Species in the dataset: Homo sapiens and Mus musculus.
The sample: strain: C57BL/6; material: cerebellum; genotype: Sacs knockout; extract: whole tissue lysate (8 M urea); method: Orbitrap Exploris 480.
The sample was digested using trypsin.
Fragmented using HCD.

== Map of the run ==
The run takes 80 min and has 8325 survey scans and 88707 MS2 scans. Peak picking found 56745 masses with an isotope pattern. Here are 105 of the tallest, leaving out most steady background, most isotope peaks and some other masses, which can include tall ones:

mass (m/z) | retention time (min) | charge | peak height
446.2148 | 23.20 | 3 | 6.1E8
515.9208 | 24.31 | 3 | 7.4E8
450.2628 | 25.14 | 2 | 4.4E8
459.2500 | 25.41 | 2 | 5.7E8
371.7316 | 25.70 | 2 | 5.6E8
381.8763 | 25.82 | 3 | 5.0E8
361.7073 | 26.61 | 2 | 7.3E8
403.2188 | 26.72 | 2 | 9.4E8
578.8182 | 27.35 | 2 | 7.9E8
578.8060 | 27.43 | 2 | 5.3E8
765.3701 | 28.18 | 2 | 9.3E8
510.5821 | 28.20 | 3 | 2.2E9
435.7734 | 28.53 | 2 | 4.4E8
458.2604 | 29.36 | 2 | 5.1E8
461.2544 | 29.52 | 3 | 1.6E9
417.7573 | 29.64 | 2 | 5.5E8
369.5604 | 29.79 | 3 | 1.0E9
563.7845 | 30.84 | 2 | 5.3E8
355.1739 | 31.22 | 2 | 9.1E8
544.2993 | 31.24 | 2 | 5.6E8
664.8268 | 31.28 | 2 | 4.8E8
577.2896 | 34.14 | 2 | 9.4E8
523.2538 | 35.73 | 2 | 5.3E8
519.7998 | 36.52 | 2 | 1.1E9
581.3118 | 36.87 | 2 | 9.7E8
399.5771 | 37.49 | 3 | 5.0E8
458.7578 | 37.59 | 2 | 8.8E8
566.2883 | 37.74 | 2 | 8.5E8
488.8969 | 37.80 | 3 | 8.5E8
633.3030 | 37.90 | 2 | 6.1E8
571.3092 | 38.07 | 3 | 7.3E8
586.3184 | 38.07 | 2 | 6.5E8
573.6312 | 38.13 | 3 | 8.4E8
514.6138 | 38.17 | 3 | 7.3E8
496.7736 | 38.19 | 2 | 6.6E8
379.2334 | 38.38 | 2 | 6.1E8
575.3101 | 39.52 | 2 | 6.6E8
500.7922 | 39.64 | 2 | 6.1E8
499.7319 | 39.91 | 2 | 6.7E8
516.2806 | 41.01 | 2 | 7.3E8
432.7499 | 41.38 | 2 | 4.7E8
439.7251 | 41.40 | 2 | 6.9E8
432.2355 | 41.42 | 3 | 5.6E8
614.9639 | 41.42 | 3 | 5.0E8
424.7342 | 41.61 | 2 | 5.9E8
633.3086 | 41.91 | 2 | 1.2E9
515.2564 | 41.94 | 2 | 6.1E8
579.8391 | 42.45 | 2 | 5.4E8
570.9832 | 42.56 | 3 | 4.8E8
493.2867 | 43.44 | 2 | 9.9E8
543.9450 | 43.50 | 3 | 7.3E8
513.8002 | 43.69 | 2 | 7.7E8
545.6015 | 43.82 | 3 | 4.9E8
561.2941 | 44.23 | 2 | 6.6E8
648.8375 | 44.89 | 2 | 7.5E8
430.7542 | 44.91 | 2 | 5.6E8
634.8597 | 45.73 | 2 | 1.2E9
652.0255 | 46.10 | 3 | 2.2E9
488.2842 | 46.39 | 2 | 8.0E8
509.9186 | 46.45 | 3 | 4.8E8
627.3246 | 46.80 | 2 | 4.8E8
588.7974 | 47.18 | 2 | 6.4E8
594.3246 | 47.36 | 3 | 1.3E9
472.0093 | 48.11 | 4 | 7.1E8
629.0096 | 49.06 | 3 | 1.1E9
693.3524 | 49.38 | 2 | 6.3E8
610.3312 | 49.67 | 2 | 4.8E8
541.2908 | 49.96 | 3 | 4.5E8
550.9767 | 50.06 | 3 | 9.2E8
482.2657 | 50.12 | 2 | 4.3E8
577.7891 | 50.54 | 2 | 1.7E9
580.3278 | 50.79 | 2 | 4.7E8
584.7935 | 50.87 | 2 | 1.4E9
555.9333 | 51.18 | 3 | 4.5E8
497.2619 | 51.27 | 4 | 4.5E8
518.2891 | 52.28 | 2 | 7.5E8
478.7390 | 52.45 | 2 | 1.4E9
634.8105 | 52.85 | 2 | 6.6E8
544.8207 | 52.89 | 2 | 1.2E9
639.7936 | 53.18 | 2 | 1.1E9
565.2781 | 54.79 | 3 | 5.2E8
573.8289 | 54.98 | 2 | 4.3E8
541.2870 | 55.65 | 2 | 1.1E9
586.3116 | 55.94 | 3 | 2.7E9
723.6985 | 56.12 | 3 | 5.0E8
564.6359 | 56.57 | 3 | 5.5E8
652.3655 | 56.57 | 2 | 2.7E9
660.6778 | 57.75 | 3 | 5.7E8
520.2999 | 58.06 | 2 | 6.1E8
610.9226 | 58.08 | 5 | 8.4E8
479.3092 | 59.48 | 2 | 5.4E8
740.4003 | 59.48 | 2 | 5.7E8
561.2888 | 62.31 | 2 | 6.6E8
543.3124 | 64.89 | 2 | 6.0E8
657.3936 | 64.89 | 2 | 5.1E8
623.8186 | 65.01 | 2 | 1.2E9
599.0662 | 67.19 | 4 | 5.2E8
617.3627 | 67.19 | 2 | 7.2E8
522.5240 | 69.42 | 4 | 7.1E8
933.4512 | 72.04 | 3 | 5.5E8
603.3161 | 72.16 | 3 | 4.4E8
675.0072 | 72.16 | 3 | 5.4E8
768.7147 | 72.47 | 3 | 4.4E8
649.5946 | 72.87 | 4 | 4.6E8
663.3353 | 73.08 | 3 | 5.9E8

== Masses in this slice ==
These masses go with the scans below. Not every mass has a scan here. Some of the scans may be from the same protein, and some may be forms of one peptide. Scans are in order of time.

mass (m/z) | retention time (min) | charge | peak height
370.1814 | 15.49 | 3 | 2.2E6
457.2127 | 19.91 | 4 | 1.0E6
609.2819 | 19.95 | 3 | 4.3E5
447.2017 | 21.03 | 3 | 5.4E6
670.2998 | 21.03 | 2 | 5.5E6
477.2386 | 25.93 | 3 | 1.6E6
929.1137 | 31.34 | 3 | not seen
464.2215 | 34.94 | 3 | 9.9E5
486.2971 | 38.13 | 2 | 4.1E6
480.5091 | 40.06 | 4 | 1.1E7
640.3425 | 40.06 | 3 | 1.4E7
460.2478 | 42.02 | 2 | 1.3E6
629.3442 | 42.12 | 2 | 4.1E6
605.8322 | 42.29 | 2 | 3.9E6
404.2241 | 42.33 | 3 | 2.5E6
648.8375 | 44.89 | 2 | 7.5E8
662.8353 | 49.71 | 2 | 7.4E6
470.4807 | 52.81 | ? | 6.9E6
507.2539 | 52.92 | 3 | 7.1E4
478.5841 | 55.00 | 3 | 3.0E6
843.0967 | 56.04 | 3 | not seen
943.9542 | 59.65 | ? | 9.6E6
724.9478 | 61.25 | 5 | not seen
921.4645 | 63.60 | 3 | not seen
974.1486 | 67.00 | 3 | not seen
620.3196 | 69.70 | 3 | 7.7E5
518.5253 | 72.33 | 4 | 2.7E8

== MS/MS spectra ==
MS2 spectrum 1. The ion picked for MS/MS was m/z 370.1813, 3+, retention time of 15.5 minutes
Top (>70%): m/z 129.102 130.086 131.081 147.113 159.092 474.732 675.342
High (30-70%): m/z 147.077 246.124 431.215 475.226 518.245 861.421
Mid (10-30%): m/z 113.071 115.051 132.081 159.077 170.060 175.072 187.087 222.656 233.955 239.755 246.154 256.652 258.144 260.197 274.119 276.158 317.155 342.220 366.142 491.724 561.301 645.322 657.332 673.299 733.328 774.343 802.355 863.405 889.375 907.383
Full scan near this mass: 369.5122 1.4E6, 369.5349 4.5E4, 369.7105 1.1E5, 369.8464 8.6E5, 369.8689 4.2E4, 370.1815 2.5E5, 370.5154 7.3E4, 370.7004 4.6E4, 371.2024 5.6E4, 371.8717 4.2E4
Interpretation: ASSWNREEK picked at isotope +2
Estimated confidence: almost certain
Protein: Neuronal-specific septin-3 (Septin3, Q9Z1S5)
Ion assignments:
675.34  y5
474.73  y7 2+
147.11  y1
129.10  y1-H2O
131.08  a2
130.09  y1-NH3
159.09  imm(W)
518.25  y8 2+
861.42  y6
246.12  int SW-CO
431.22  y6 2+
147.08  int SS-CO
258.14  y2-H2O
159.08  b2
657.33  y5-H2O
276.16  y2
274.12  int SW
175.07  int SS
561.30  y4

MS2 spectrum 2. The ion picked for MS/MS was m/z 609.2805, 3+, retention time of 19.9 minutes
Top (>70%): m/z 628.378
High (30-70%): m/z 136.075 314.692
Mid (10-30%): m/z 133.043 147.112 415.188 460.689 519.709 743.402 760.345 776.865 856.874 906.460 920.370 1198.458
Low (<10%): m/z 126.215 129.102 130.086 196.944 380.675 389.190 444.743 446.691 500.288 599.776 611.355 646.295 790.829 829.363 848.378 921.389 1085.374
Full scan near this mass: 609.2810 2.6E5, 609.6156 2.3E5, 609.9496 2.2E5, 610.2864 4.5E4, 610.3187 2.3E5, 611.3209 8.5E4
Interpretation: IC[Carbamidomethyl]RESNC[Carbamidomethyl]YDPERVK
Estimated confidence: almost certain
Protein: Clathrin heavy chain 1 (Cltc, Q68FD5)
Ion assignments:
628.38  y5
314.69  y5 2+
136.08  imm(Y)
760.35  b6
743.40  y6
1198.46  b9
856.87  y13 2+
920.37  b7
133.04  imm(C(cam))
460.69  b7 2+
906.46  y7
147.11  y1
776.87  y12 2+
611.36  y5-NH3
646.30  b5
130.09  y1-NH3
380.68  b6 2+
129.10  y1-H2O
790.83  b12 2+

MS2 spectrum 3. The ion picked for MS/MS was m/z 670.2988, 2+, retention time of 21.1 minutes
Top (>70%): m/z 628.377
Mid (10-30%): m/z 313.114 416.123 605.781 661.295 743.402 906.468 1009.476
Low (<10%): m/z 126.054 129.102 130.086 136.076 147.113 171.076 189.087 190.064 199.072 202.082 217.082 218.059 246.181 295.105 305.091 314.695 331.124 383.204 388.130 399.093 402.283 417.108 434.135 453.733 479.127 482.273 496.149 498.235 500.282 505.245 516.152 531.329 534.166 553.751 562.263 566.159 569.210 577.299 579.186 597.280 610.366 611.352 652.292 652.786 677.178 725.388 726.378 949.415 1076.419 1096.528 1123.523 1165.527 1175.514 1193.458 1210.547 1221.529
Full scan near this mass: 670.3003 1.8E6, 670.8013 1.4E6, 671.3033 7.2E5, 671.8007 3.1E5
Relative to scan 2, the neutral mass is about 486.24 Da lighter. Recurring here: that scan's y1, y5, y5 2+, y6 and y7. Moved by the same mass: scan 2's b7 to 434.14 (b4 here).
Interpretation: ESNCYDPERVK
Estimated confidence: almost certain
Protein: Clathrin heavy chain 1 (Cltc, Q68FD5)
Ion assignments:
628.38  y5
743.40  y6
661.30  precursor-H2O 2+
906.47  y7
1009.48  y8
416.12  b4-H2O
313.11  b3-H2O
605.78  y10 2+
1123.52  y9
314.70  y5 2+
199.07  b2-H2O
189.09  a2
136.08  imm(Y)
147.11  y1
434.14  b4
562.26  y9 2+
402.28  y3
218.06  int NC
129.10  y1-H2O
217.08  b2
610.37  y5-H2O
130.09  y1-NH3
611.35  y5-NH3
383.20  int PER
331.12  b3
190.06  int NC-CO
1076.42  b9-H2O
725.39  y6-H2O
202.08  int SN
726.38  y6-NH3
505.25  y8 2+
482.27  int PERV
553.75  y9-NH3 2+
246.18  y2
496.15  int NCYD
453.73  y7 2+
305.09  int SNC
531.33  y4
1210.55  y10
417.11  b4-NH3
579.19  b5-H2O

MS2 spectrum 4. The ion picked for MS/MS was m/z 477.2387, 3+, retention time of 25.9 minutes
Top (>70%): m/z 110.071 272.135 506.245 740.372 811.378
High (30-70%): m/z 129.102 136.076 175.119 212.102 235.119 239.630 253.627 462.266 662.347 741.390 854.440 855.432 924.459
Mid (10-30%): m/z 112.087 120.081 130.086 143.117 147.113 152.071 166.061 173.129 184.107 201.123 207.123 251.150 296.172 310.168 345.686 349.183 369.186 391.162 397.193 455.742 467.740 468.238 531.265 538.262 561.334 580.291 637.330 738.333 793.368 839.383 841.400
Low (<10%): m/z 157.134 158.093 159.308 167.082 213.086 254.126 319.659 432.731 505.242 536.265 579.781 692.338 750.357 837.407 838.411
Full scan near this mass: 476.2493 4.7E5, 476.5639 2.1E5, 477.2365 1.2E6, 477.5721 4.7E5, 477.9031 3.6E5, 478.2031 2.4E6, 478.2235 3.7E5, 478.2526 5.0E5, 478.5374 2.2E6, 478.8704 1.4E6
Interpretation: RDPHLACVAYER
Estimated confidence: almost certain
Protein: Clathrin heavy chain 1 (Cltc, Q68FD5) (or a close relative)
Ion assignments:
272.14  b2
811.38  y7
110.07  imm(H)
506.25  b4
253.63  b4 2+
175.12  y1
924.46  y8
235.12  int PH
136.08  imm(Y)
538.26  y4
310.17  b5 2+
531.27  y9 2+
397.19  b7 2+
637.33  y5
207.12  int PH-CO
251.15  int HL
369.19  b3
793.37  b7
345.69  b6 2+
112.09  imm(R-NH3)
213.09  int DP
158.09  y1-NH3
254.13  b2-H2O
579.78  y10 2+

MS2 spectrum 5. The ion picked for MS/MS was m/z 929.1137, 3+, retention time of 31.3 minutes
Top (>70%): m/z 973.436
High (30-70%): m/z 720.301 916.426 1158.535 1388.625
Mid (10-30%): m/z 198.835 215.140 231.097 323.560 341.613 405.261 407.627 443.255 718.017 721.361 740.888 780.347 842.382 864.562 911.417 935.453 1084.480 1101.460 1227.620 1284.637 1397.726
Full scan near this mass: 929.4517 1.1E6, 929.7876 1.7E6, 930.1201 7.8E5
Interpretation: LTVENSPKQETGITEGQGPVGEEEEK
Estimated confidence: highly likely
Protein: Density-regulated protein (Denr, Q9CQJ6)
Ion assignments:
973.44  y9
1158.54  y11
720.30  y6
916.43  y8
1388.63  y13
1284.64  b12
1084.48  y10-NH3
740.89  b14-H2O 2+
1397.73  b13
935.45  b18 2+
1227.62  b11
443.26  b4
215.14  b2
231.10  int ET

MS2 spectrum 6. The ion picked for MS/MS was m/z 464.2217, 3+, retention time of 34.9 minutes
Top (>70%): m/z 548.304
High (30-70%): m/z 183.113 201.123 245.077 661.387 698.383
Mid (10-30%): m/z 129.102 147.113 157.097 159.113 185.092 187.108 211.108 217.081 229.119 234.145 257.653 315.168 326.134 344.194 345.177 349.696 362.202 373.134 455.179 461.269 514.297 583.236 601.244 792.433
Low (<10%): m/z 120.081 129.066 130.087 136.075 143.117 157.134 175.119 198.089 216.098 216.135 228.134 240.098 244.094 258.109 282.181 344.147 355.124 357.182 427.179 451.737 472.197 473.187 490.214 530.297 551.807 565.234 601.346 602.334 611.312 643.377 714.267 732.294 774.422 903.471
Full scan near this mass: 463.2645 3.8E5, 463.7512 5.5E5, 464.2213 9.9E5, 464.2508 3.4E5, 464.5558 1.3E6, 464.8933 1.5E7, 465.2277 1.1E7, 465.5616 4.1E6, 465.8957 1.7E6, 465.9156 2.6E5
Interpretation: unidentified

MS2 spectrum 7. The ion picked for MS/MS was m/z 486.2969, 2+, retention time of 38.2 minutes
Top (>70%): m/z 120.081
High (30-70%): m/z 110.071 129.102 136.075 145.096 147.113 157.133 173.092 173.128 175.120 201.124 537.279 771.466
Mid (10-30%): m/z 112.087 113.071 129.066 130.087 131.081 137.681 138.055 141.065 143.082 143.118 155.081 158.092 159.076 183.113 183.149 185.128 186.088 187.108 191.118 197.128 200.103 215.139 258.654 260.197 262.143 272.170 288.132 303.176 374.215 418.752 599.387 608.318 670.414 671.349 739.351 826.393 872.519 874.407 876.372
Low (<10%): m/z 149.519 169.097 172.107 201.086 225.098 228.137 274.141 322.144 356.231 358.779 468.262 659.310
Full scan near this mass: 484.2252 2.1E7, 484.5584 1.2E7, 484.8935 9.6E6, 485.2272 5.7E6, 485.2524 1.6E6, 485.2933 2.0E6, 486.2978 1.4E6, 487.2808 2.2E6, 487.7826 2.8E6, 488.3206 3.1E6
Interpretation: VTTALPTLR
Estimated confidence: almost certain
Protein: Protocadherin Fat 2 (Fat2, Q5F226)
Ion assignments:
173.13  a2
175.12  y1
771.47  y7
201.12  b2
158.09  y1-NH3
670.41  y6
112.09  imm(R-NH3)
183.11  b2-H2O
872.52  y8
599.39  y5
Likely co-fragmented peptide: AGAGSATLSMAYAGAR, charge 3, m/z 485.57; its peaks: b2 129.07, b3 200.10, y3 303.18, y4 374.22, y5 537.28, y6 608.32, y7 739.35

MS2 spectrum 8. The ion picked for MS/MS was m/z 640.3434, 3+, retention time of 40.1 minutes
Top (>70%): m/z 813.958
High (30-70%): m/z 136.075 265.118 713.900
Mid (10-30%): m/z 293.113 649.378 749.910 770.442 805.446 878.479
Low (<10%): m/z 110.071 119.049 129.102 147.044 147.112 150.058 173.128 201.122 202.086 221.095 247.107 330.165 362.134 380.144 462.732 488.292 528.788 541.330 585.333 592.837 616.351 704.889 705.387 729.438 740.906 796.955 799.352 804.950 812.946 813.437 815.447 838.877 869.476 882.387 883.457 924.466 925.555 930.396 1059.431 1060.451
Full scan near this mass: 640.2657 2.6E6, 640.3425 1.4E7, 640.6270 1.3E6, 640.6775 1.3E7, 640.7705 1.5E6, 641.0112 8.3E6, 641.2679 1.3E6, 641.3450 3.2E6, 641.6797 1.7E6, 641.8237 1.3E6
Interpretation: YESLELCRPVLQQGRK
Estimated confidence: almost certain
Protein: Clathrin heavy chain 1 (Cltc, Q68FD5)
Ion assignments:
813.96  y14 2+
136.08  imm(Y)
265.12  a2
713.90  y12 2+
878.48  y15 2+
293.11  b2
649.38  y11 2+
770.44  y13 2+
805.45  y14-NH3 2+
380.14  b3
869.48  y15-H2O 2+
592.84  y10 2+
804.95  y14-H2O 2+
362.13  b3-H2O
173.13  int SL-CO
129.10  y1-H2O
705.39  y12-NH3 2+
925.56  y8
704.89  y12-H2O 2+
201.12  int SL
616.35  y5
541.33  y9 2+
488.29  y4
330.17  int ESL
729.44  y6
147.11  y1

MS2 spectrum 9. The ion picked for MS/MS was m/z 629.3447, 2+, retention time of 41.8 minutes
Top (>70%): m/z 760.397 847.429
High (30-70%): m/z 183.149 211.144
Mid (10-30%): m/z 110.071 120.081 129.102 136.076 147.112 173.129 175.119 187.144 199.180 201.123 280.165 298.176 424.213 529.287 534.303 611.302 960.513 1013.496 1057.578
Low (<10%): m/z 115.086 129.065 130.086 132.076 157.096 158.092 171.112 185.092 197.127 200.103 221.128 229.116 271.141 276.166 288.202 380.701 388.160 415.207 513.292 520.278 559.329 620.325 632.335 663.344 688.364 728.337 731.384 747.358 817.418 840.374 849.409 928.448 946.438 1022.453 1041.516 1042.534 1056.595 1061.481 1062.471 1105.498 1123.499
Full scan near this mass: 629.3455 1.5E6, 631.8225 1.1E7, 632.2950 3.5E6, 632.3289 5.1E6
Interpretation: LSPLSPEPVYR
Estimated confidence: almost certain
Protein: Protocadherin Fat 2 (Fat2, Q5F226)
Ion assignments:
760.40  y6
847.43  y7
183.15  int PL-CO
211.14  int PL
298.18  b3
960.51  y8
175.12  y1
529.29  y9 2+
534.30  y4
201.12  b2
280.17  b3-H2O
136.08  imm(Y)
173.13  a2
520.28  y9-H2O 2+
380.70  y6 2+
185.09  int SP
197.13  int PV
158.09  y1-NH3
663.34  y5
157.10  int SP-CO

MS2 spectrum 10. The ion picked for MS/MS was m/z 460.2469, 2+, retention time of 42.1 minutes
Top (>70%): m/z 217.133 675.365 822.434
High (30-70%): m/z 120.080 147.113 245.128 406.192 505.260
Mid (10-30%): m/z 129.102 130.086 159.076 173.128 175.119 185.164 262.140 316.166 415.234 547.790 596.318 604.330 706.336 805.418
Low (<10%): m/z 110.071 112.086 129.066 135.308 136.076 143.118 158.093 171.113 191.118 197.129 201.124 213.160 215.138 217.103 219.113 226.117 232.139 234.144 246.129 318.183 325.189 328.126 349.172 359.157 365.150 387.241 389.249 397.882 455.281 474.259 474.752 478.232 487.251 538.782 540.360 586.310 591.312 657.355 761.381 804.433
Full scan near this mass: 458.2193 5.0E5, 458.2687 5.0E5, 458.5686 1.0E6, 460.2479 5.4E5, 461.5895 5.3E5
Interpretation: PFAVVGSDK
Estimated confidence: almost certain
Protein: Neuronal-specific septin-3 (Septin3, Q9Z1S5)
Ion assignments:
217.13  a2
675.37  y7
822.43  y8
120.08  imm(F)
505.26  y5
245.13  b2
406.19  y4
147.11  y1
316.17  b3
604.33  y6
129.10  y1-H2O
262.14  y2
130.09  y1-NH3
415.23  b4
804.43  y8-H2O
318.18  int FAV
219.11  int FA
487.25  y5-H2O
143.12  int AV-CO
359.16  int VGSD
349.17  y3
387.24  a4
171.11  int AV
191.12  int FA-CO
657.36  y7-H2O

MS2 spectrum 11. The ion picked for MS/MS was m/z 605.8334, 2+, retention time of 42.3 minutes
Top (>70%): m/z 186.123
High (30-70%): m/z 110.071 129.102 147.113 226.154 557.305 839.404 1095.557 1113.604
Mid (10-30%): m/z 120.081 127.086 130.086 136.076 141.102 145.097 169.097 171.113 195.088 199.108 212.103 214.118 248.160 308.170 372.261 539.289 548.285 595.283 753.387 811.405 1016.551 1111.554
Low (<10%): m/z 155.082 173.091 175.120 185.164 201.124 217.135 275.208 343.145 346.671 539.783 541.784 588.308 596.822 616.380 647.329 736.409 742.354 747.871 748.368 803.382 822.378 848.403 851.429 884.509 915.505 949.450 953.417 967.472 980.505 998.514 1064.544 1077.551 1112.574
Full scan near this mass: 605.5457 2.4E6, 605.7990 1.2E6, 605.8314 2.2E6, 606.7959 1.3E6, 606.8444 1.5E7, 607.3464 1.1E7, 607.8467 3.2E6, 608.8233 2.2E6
Interpretation: PPTGNQPFPKK
Estimated confidence: almost certain
Protein: Clathrin heavy chain 1 (Cltc, Q68FD5)
Ion assignments:
129.10  y1-H2O
147.11  y1
839.40  b8
1113.60  y10
557.31  y10 2+
130.09  y1-NH3
372.26  y3
1016.55  y9
120.08  imm(F)
595.28  b6
811.41  a8
596.82  precursor-H2O 2+
915.51  y8
616.38  y5
1064.54  b10
822.38  b8-NH3
275.21  y2

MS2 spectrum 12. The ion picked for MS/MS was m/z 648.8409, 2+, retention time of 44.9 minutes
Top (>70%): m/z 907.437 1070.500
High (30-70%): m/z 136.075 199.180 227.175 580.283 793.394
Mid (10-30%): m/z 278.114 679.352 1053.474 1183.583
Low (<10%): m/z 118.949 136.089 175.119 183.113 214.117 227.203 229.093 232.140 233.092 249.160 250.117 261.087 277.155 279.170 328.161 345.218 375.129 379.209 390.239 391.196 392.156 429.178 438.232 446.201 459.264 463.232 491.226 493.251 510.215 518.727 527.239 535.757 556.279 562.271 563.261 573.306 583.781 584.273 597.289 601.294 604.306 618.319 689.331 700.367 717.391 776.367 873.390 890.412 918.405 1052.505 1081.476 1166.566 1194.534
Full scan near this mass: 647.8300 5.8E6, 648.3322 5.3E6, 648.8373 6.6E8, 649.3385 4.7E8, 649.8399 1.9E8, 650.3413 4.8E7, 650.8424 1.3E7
Interpretation: LLYNNVSNFGR
Estimated confidence: almost certain
Protein: Clathrin heavy chain 1 (Cltc, Q68FD5)
Ion assignments:
1070.50  y9
907.44  y8
580.28  y5
199.18  a2
136.08  imm(Y)
793.39  y7
227.18  b2
679.35  y6
1053.47  y9-NH3
278.11  int YN
1183.58  y10
890.41  y8-NH3
493.25  y4
379.21  y3
232.14  y2
392.16  int YNN
249.16  int LY-CO
527.24  y9-NH3 2+
601.29  b5-NH3
250.12  int YN-CO
776.37  y7-NH3
390.24  b3
175.12  y1
1166.57  y10-NH3
229.09  int NN
535.76  y9 2+
277.16  int LY
491.23  int YNNV
583.78  y10-NH3 2+
328.16  int NNV
563.26  y5-NH3
618.32  b5
700.37  b6-NH3
717.39  b6
391.20  int LYN
214.12  int NV
562.27  y5-H2O

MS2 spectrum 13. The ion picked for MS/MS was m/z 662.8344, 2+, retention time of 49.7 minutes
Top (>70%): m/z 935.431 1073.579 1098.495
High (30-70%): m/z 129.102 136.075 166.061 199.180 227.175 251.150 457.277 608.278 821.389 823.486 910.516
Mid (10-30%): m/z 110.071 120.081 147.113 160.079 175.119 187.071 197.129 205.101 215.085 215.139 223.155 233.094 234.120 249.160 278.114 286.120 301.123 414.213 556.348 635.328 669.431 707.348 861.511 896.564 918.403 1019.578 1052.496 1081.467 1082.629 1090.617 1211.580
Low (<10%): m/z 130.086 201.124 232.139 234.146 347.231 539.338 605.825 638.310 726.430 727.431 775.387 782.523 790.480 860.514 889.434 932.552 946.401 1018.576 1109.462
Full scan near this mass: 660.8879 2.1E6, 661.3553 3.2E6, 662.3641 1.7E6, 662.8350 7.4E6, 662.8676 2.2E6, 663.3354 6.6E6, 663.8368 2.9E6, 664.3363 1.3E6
Relative to scan 12, this peptide measures about 27.99 Da heavier. Shared peaks include that scan's b2, y1 and y2. Moved by the same mass: scan 12's y5 to 608.28, y6 to 707.35, y7 to 821.39, y8 to 935.43, y9 to 1098.50.
Interpretation: LLYNNVS[Formyl]NFGR
Estimated confidence: highly likely
Protein: Clathrin heavy chain 1 (Cltc, Q68FD5)
Ion assignments:
1098.50  y9
935.43  y8
136.08  imm(Y)
199.18  a2
608.28  y5
821.39  y7
227.18  b2
707.35  y6
120.08  imm(F)
1081.47  y9-NH3
175.12  y1
918.40  y8-NH3
1211.58  y10
232.14  y2

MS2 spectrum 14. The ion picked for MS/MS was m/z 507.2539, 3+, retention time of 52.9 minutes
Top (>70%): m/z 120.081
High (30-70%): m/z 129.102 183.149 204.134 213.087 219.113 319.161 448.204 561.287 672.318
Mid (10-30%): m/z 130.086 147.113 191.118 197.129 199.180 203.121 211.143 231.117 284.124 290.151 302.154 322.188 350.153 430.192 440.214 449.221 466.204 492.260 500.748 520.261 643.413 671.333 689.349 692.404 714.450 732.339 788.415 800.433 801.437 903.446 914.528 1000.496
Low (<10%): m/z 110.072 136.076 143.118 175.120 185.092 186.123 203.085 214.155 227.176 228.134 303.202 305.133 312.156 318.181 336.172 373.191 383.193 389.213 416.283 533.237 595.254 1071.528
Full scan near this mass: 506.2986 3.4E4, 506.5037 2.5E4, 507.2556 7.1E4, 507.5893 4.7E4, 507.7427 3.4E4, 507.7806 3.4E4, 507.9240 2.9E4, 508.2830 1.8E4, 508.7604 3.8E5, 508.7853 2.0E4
Interpretation: FAMVAPDVQIEDGK
Estimated confidence: almost certain
Protein: SUMO-activating enzyme subunit 2 (Uba2, Q9Z1F9)
Ion assignments:
120.08  imm(F)
561.29  y5
204.13  y2
448.20  y4
672.32  y6-NH3
219.11  b2
319.16  y3
213.09  int PD
129.10  y1-H2O
191.12  a2
147.11  y1
350.15  b3
689.35  y6
520.26  b5
203.12  int MV-CO
449.22  b4
788.42  y7
903.45  y8
1000.50  y9
430.19  y4-H2O
302.15  int AMV
231.12  int MV
500.75  y9 2+
671.33  y6-H2O
732.34  b7
130.09  y1-NH3
284.12  int APD
440.21  int PDVQ
228.13  int VQ
186.12  y2-H2O
373.19  int AMVA
312.16  int PDV
203.09  int AM
336.17  y6-H2O 2+
185.09  int PD-CO
1071.53  y10
383.19  int VAPD

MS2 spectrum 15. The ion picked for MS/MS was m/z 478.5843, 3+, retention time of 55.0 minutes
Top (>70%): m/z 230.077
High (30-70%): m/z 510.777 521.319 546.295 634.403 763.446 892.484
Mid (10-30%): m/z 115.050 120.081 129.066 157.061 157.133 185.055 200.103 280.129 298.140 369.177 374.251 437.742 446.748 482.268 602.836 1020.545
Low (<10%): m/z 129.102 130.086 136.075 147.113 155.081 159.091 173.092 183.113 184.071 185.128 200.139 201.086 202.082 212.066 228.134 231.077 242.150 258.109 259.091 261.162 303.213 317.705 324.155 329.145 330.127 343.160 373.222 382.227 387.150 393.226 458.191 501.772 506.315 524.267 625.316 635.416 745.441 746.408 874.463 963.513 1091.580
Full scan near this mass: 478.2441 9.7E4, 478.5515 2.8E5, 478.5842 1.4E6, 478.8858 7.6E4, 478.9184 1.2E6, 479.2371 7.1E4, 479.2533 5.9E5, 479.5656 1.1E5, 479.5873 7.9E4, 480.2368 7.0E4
Interpretation: N[Deamidated]NLAGAEELFARK
Estimated confidence: about even
Also possible: NN[Deamidated]LAGAEELFARK - about even
Protein: Clathrin heavy chain 1 (Cltc, Q68FD5)
Ion assignments (first sequence):
230.08  b2
510.78  y9 2+
521.32  y4
546.30  y10 2+
763.45  y6
634.40  y5
892.48  y7
129.07  int AG
1020.55  y9
374.25  y3
120.08  imm(F)
602.84  y11 2+
437.74  y7-H2O 2+
446.75  y7 2+
482.27  y8 2+
157.13  int LA-CO
200.10  int AGA
258.11  int GAE
259.09  int EE
1091.58  y10
202.08  a2
185.13  int LA
387.15  int GAEE
201.09  int AE
242.15  int LAG
147.11  y1
343.16  b3
129.10  y1-H2O
200.14  int NL-CO
212.07  b2-H2O
373.22  y6-H2O 2+
303.21  y2
382.23  y6 2+
329.15  int AGAE
173.09  int AE-CO
261.16  y4 2+
745.44  y6-H2O
228.13  int NL
130.09  y1-NH3
330.13  int AEE
317.71  y5 2+
501.77  y9-H2O 2+

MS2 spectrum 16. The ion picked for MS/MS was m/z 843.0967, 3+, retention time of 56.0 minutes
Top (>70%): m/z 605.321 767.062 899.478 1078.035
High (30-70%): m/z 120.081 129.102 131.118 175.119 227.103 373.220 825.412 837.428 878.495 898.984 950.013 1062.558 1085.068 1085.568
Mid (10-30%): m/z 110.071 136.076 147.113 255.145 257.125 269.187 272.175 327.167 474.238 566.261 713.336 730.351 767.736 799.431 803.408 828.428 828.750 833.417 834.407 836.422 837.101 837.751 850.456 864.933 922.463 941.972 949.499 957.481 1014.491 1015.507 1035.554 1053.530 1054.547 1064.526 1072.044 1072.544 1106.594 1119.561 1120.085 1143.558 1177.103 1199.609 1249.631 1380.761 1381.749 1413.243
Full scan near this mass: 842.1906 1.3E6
Interpretation: IDRLFNYMYSTAPRPSLEPTR
Estimated confidence: highly likely
Protein: [Pyruvate dehydrogenase (acetyl-transferring)] kinase isozyme 3, mitochondrial (Pdk3, Q922H2)
Ion assignments:
767.06  y19 3+
1078.04  b18 2+
120.08  imm(F)
175.12  y1
837.43  precursor-NH3 3+
373.22  y3
1072.54  y18 2+ isotope
1035.55  y9-NH3
1015.51  y17 2+
837.10  precursor-H2O 3+
136.08  imm(Y)
1053.53  b8
1177.10  b20 2+
799.43  y7
1072.04  y18 2+
941.97  y16 2+
1106.59  y10-NH3
922.46  b7
803.41  y14 2+
864.93  b14 2+

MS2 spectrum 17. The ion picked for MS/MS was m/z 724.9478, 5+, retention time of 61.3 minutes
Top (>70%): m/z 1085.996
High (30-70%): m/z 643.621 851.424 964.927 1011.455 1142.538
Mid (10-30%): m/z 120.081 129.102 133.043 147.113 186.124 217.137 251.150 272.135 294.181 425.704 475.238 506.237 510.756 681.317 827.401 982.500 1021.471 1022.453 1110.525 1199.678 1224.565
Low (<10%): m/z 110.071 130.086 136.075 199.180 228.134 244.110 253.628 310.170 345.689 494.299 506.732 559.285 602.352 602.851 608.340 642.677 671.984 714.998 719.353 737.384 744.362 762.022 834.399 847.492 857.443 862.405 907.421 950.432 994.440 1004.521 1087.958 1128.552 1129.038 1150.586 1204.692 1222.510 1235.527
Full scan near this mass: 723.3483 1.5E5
Compared with scan 4, this peptide measures about 2191.01 Da heavier. The peaks in common include scan 4's b2, b4 2+, b5 2+ and b6 2+.
Interpretation: RDPHLAC[Carbamidomethyl]VAYERGQC[Carbamidomethyl]DLELINVC[Carbamidomethyl]NENSLFK
Estimated confidence: almost certain
Protein: Clathrin heavy chain 1 (Cltc, Q68FD5)
Ion assignments:
1086.00  b18 2+
643.62  b16 3+
1011.46  y8
1142.54  b19 2+
964.93  b16 2+
851.42  y7
1021.47  b17 2+
272.14  b2
1224.57  y10
681.32  b17 3+
1110.53  y9
510.76  b9 2+
475.24  b8 2+
506.24  int YERG
147.11  y1
129.10  y1-H2O
120.08  imm(F)
294.18  y2
827.40  b14 2+
251.15  int HL
133.04  imm(C(cam))
425.70  b7 2+
737.38  y6
608.34  y5
228.13  int IN
994.44  y8-NH3
136.08  imm(Y)
130.09  y1-NH3
762.02  b19 3+
310.17  b5 2+
345.69  b6 2+
834.40  y7-NH3
110.07  imm(H)
907.42  b15 2+
253.63  b4 2+
494.30  y4

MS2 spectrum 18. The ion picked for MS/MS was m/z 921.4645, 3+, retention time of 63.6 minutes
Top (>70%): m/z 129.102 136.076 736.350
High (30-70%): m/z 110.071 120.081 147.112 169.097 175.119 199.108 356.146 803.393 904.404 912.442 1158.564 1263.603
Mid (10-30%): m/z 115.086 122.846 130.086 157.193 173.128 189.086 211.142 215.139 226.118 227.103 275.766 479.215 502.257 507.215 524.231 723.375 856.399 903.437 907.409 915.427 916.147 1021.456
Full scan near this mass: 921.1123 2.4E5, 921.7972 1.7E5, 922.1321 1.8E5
Interpretation: unknown

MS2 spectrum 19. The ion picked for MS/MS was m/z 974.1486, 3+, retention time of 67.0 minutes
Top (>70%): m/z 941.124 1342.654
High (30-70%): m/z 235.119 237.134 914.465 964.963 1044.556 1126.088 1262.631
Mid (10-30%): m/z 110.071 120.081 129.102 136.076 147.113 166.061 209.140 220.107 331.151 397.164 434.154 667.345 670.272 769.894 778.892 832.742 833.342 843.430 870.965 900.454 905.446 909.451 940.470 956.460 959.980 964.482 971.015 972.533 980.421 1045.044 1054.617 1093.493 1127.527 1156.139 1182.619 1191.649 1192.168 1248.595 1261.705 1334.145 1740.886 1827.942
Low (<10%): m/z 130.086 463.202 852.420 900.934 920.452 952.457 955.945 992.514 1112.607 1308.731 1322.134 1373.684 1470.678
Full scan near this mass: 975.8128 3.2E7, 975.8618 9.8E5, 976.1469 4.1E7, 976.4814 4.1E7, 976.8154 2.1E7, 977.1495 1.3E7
Interpretation: VHC[Carbamidomethyl]C[Carbamidomethyl]LYFISPTGHSLRPLDLEFMK
Estimated confidence: almost certain
Protein: Neuronal-specific septin-3 (Septin3, Q9Z1S5)
Ion assignments:
1342.65  y22 2+
941.12  y23 3+
964.96  b16 2+
237.13  b2
1126.09  y19 2+
1262.63  y21 2+
914.47  y16 2+
1044.56  y18 2+
971.02  y17 2+
110.07  imm(H)
1248.60  b21 2+
120.08  imm(F)
833.34  b6
956.46  b16-NH3 2+
147.11  y1
1182.62  y20 2+
129.10  y1-H2O
667.35  y5
397.16  b3
870.97  y15 2+
1827.94  y16
1740.89  y15
1127.53  b19 2+
434.15  int C[Carbamidomethyl]C[Carbamidomethyl]L
670.27  b5
136.08  imm(Y)
1261.71  y10
980.42  b7
209.14  a2
1334.15  y22-NH3 2+
1093.49  b8
1322.13  b22 2+
130.09  y1-NH3
955.95  b16-H2O 2+
992.51  y8

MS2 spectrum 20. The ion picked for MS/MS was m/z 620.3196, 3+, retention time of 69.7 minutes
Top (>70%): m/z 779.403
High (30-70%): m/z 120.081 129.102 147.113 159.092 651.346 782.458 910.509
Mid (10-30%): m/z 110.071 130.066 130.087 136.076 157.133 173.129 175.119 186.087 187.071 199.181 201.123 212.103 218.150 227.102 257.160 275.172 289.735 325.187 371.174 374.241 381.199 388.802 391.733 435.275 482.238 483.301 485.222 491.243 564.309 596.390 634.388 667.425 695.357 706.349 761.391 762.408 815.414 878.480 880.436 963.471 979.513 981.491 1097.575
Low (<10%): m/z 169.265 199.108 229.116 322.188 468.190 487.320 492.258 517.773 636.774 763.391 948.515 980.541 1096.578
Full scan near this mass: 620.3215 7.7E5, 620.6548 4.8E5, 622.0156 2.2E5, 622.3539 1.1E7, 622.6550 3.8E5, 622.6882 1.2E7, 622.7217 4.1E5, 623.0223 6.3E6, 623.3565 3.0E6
Interpretation: NPLC[Carbamidomethyl]PLGQTVQSELFR
Estimated confidence: almost certain
Protein: Trafficking protein particle complex subunit 1 (Trappc1, Q5NCF2)
Ion assignments:
779.40  y6
651.35  y5
120.08  imm(F)
878.48  y7
175.12  y1
880.44  b8
381.20  y6-H2O 2+
485.22  b4
695.36  b6
761.39  y6-H2O
981.49  b9
979.51  y8
325.19  b3
963.47  b9-H2O
212.10  b2
435.28  y3
815.41  y14-H2O 2+
564.31  y4
371.17  int PLC[Carbamidomethyl]
468.19  b4-NH3
322.19  y2

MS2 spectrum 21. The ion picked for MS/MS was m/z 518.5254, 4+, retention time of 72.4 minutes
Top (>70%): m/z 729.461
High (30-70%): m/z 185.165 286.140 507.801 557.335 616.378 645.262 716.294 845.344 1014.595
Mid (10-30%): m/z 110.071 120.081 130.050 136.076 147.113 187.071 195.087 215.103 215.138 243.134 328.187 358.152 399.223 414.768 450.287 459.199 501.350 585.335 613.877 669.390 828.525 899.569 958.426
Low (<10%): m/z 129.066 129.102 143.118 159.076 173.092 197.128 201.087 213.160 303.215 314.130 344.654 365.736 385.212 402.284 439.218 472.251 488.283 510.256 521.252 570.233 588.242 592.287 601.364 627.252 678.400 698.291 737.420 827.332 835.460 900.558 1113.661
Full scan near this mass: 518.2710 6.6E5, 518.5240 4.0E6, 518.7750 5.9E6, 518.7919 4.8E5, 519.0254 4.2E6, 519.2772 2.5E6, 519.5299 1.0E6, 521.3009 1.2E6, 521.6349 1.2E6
Interpretation: GHYTEGAELVDAVLDVVRK
Estimated confidence: almost certain
Protein: Tubulin beta-4A chain (Tubb4a, Q9D6F9) (or a close relative)
Ion assignments:
729.46  y6
557.34  y10 2+
616.38  y5
845.34  b8
507.80  y9 2+
1014.60  y9
286.14  int VDA
716.29  b7
645.26  b6
185.17  int LV-CO
828.53  y7
613.88  y11 2+
195.09  b2
501.35  y4
358.15  b3
215.10  int VD
187.07  int EG
899.57  y8
215.14  int EL-CO
450.29  y8 2+
328.19  int LVD
414.77  y7 2+
459.20  b4
399.22  int LVDA
136.08  imm(Y)
669.39  y12-H2O 2+
243.13  int EL
110.07  imm(H)
958.43  b9
147.11  y1
402.28  y3
129.10  y1-H2O
570.23  b5-H2O
213.16  int LV
129.07  int GA
303.22  y2
201.09  int AE
173.09  int AE-CO
678.40  y12 2+
588.24  b5
314.13  b6-H2O 2+
159.08  int EG-CO
1113.66  y10
627.25  b6-H2O
827.33  b8-H2O
698.29  b7-H2O

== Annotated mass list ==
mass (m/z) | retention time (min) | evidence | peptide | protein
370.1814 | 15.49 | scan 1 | ASSWNREEK picked at isotope +2 | Septin3
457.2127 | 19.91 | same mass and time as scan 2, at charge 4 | IC[Carbamidomethyl]RESNC[Carbamidomethyl]YDPERVK | Cltc
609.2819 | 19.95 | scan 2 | IC[Carbamidomethyl]RESNC[Carbamidomethyl]YDPERVK | Cltc
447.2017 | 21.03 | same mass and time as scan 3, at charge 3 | ESNCYDPERVK | Cltc
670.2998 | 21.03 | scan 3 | ESNCYDPERVK | Cltc
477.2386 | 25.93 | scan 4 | RDPHLACVAYER | Cltc (or a close relative)
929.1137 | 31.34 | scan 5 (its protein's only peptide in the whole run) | LTVENSPKQETGITEGQGPVGEEEEK | Denr (rests on one peptide)
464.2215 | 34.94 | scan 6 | unassigned | -
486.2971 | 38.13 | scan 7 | VTTALPTLR | Fat2
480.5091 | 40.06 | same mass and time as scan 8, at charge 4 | YESLELCRPVLQQGRK | Cltc
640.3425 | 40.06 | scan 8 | YESLELCRPVLQQGRK | Cltc
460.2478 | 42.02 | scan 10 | PFAVVGSDK | Septin3
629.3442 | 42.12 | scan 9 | LSPLSPEPVYR | Fat2
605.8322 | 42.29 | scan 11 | PPTGNQPFPKK | Cltc
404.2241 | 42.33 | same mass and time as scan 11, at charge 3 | PPTGNQPFPKK | Cltc
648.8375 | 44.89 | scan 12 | LLYNNVSNFGR | Cltc
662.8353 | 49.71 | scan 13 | LLYNNVS[Formyl]NFGR | Cltc
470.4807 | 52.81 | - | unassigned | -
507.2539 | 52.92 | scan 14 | FAMVAPDVQIEDGK | Uba2
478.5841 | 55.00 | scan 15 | N[Deamidated]NLAGAEELFARK (site uncertain) | Cltc
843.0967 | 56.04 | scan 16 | IDRLFNYMYSTAPRPSLEPTR | Pdk3
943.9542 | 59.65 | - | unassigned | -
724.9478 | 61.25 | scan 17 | RDPHLAC[Carbamidomethyl]VAYERGQC[Carbamidomethyl]DLELINVC[Carbamidomethyl]NENSLFK | Cltc
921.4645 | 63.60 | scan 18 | unassigned | -
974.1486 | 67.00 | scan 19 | VHC[Carbamidomethyl]C[Carbamidomethyl]LYFISPTGHSLRPLDLEFMK | Septin3
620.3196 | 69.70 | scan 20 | NPLC[Carbamidomethyl]PLGQTVQSELFR | Trappc1
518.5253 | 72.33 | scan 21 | GHYTEGAELVDAVLDVVRK | Tubb4a (or a close relative)

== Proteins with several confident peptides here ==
- Scans 1, 10 and 19: 3 peptides of Neuronal-specific septin-3 (Septin3, Q9Z1S5). These scans cover residues 90-98, 171-194 and 260-268 of its 350 residues.
- Scans 2, 3, 4, 8, 11, 12, 13, 15 and 17: 8 peptides of Clathrin heavy chain 1 (Cltc, Q68FD5). These scans cover residues 236-246, 355-367, 430-445, 747-760, 912-941 and 1216-1226 of its 1675 residues. 1 of the peptides could also come from a close relative.
- Scans 7 and 9: 2 peptides of Protocadherin Fat 2 (Fat2, Q5F226). These scans cover residues 386-394 and 1255-1265 of its 4351 residues.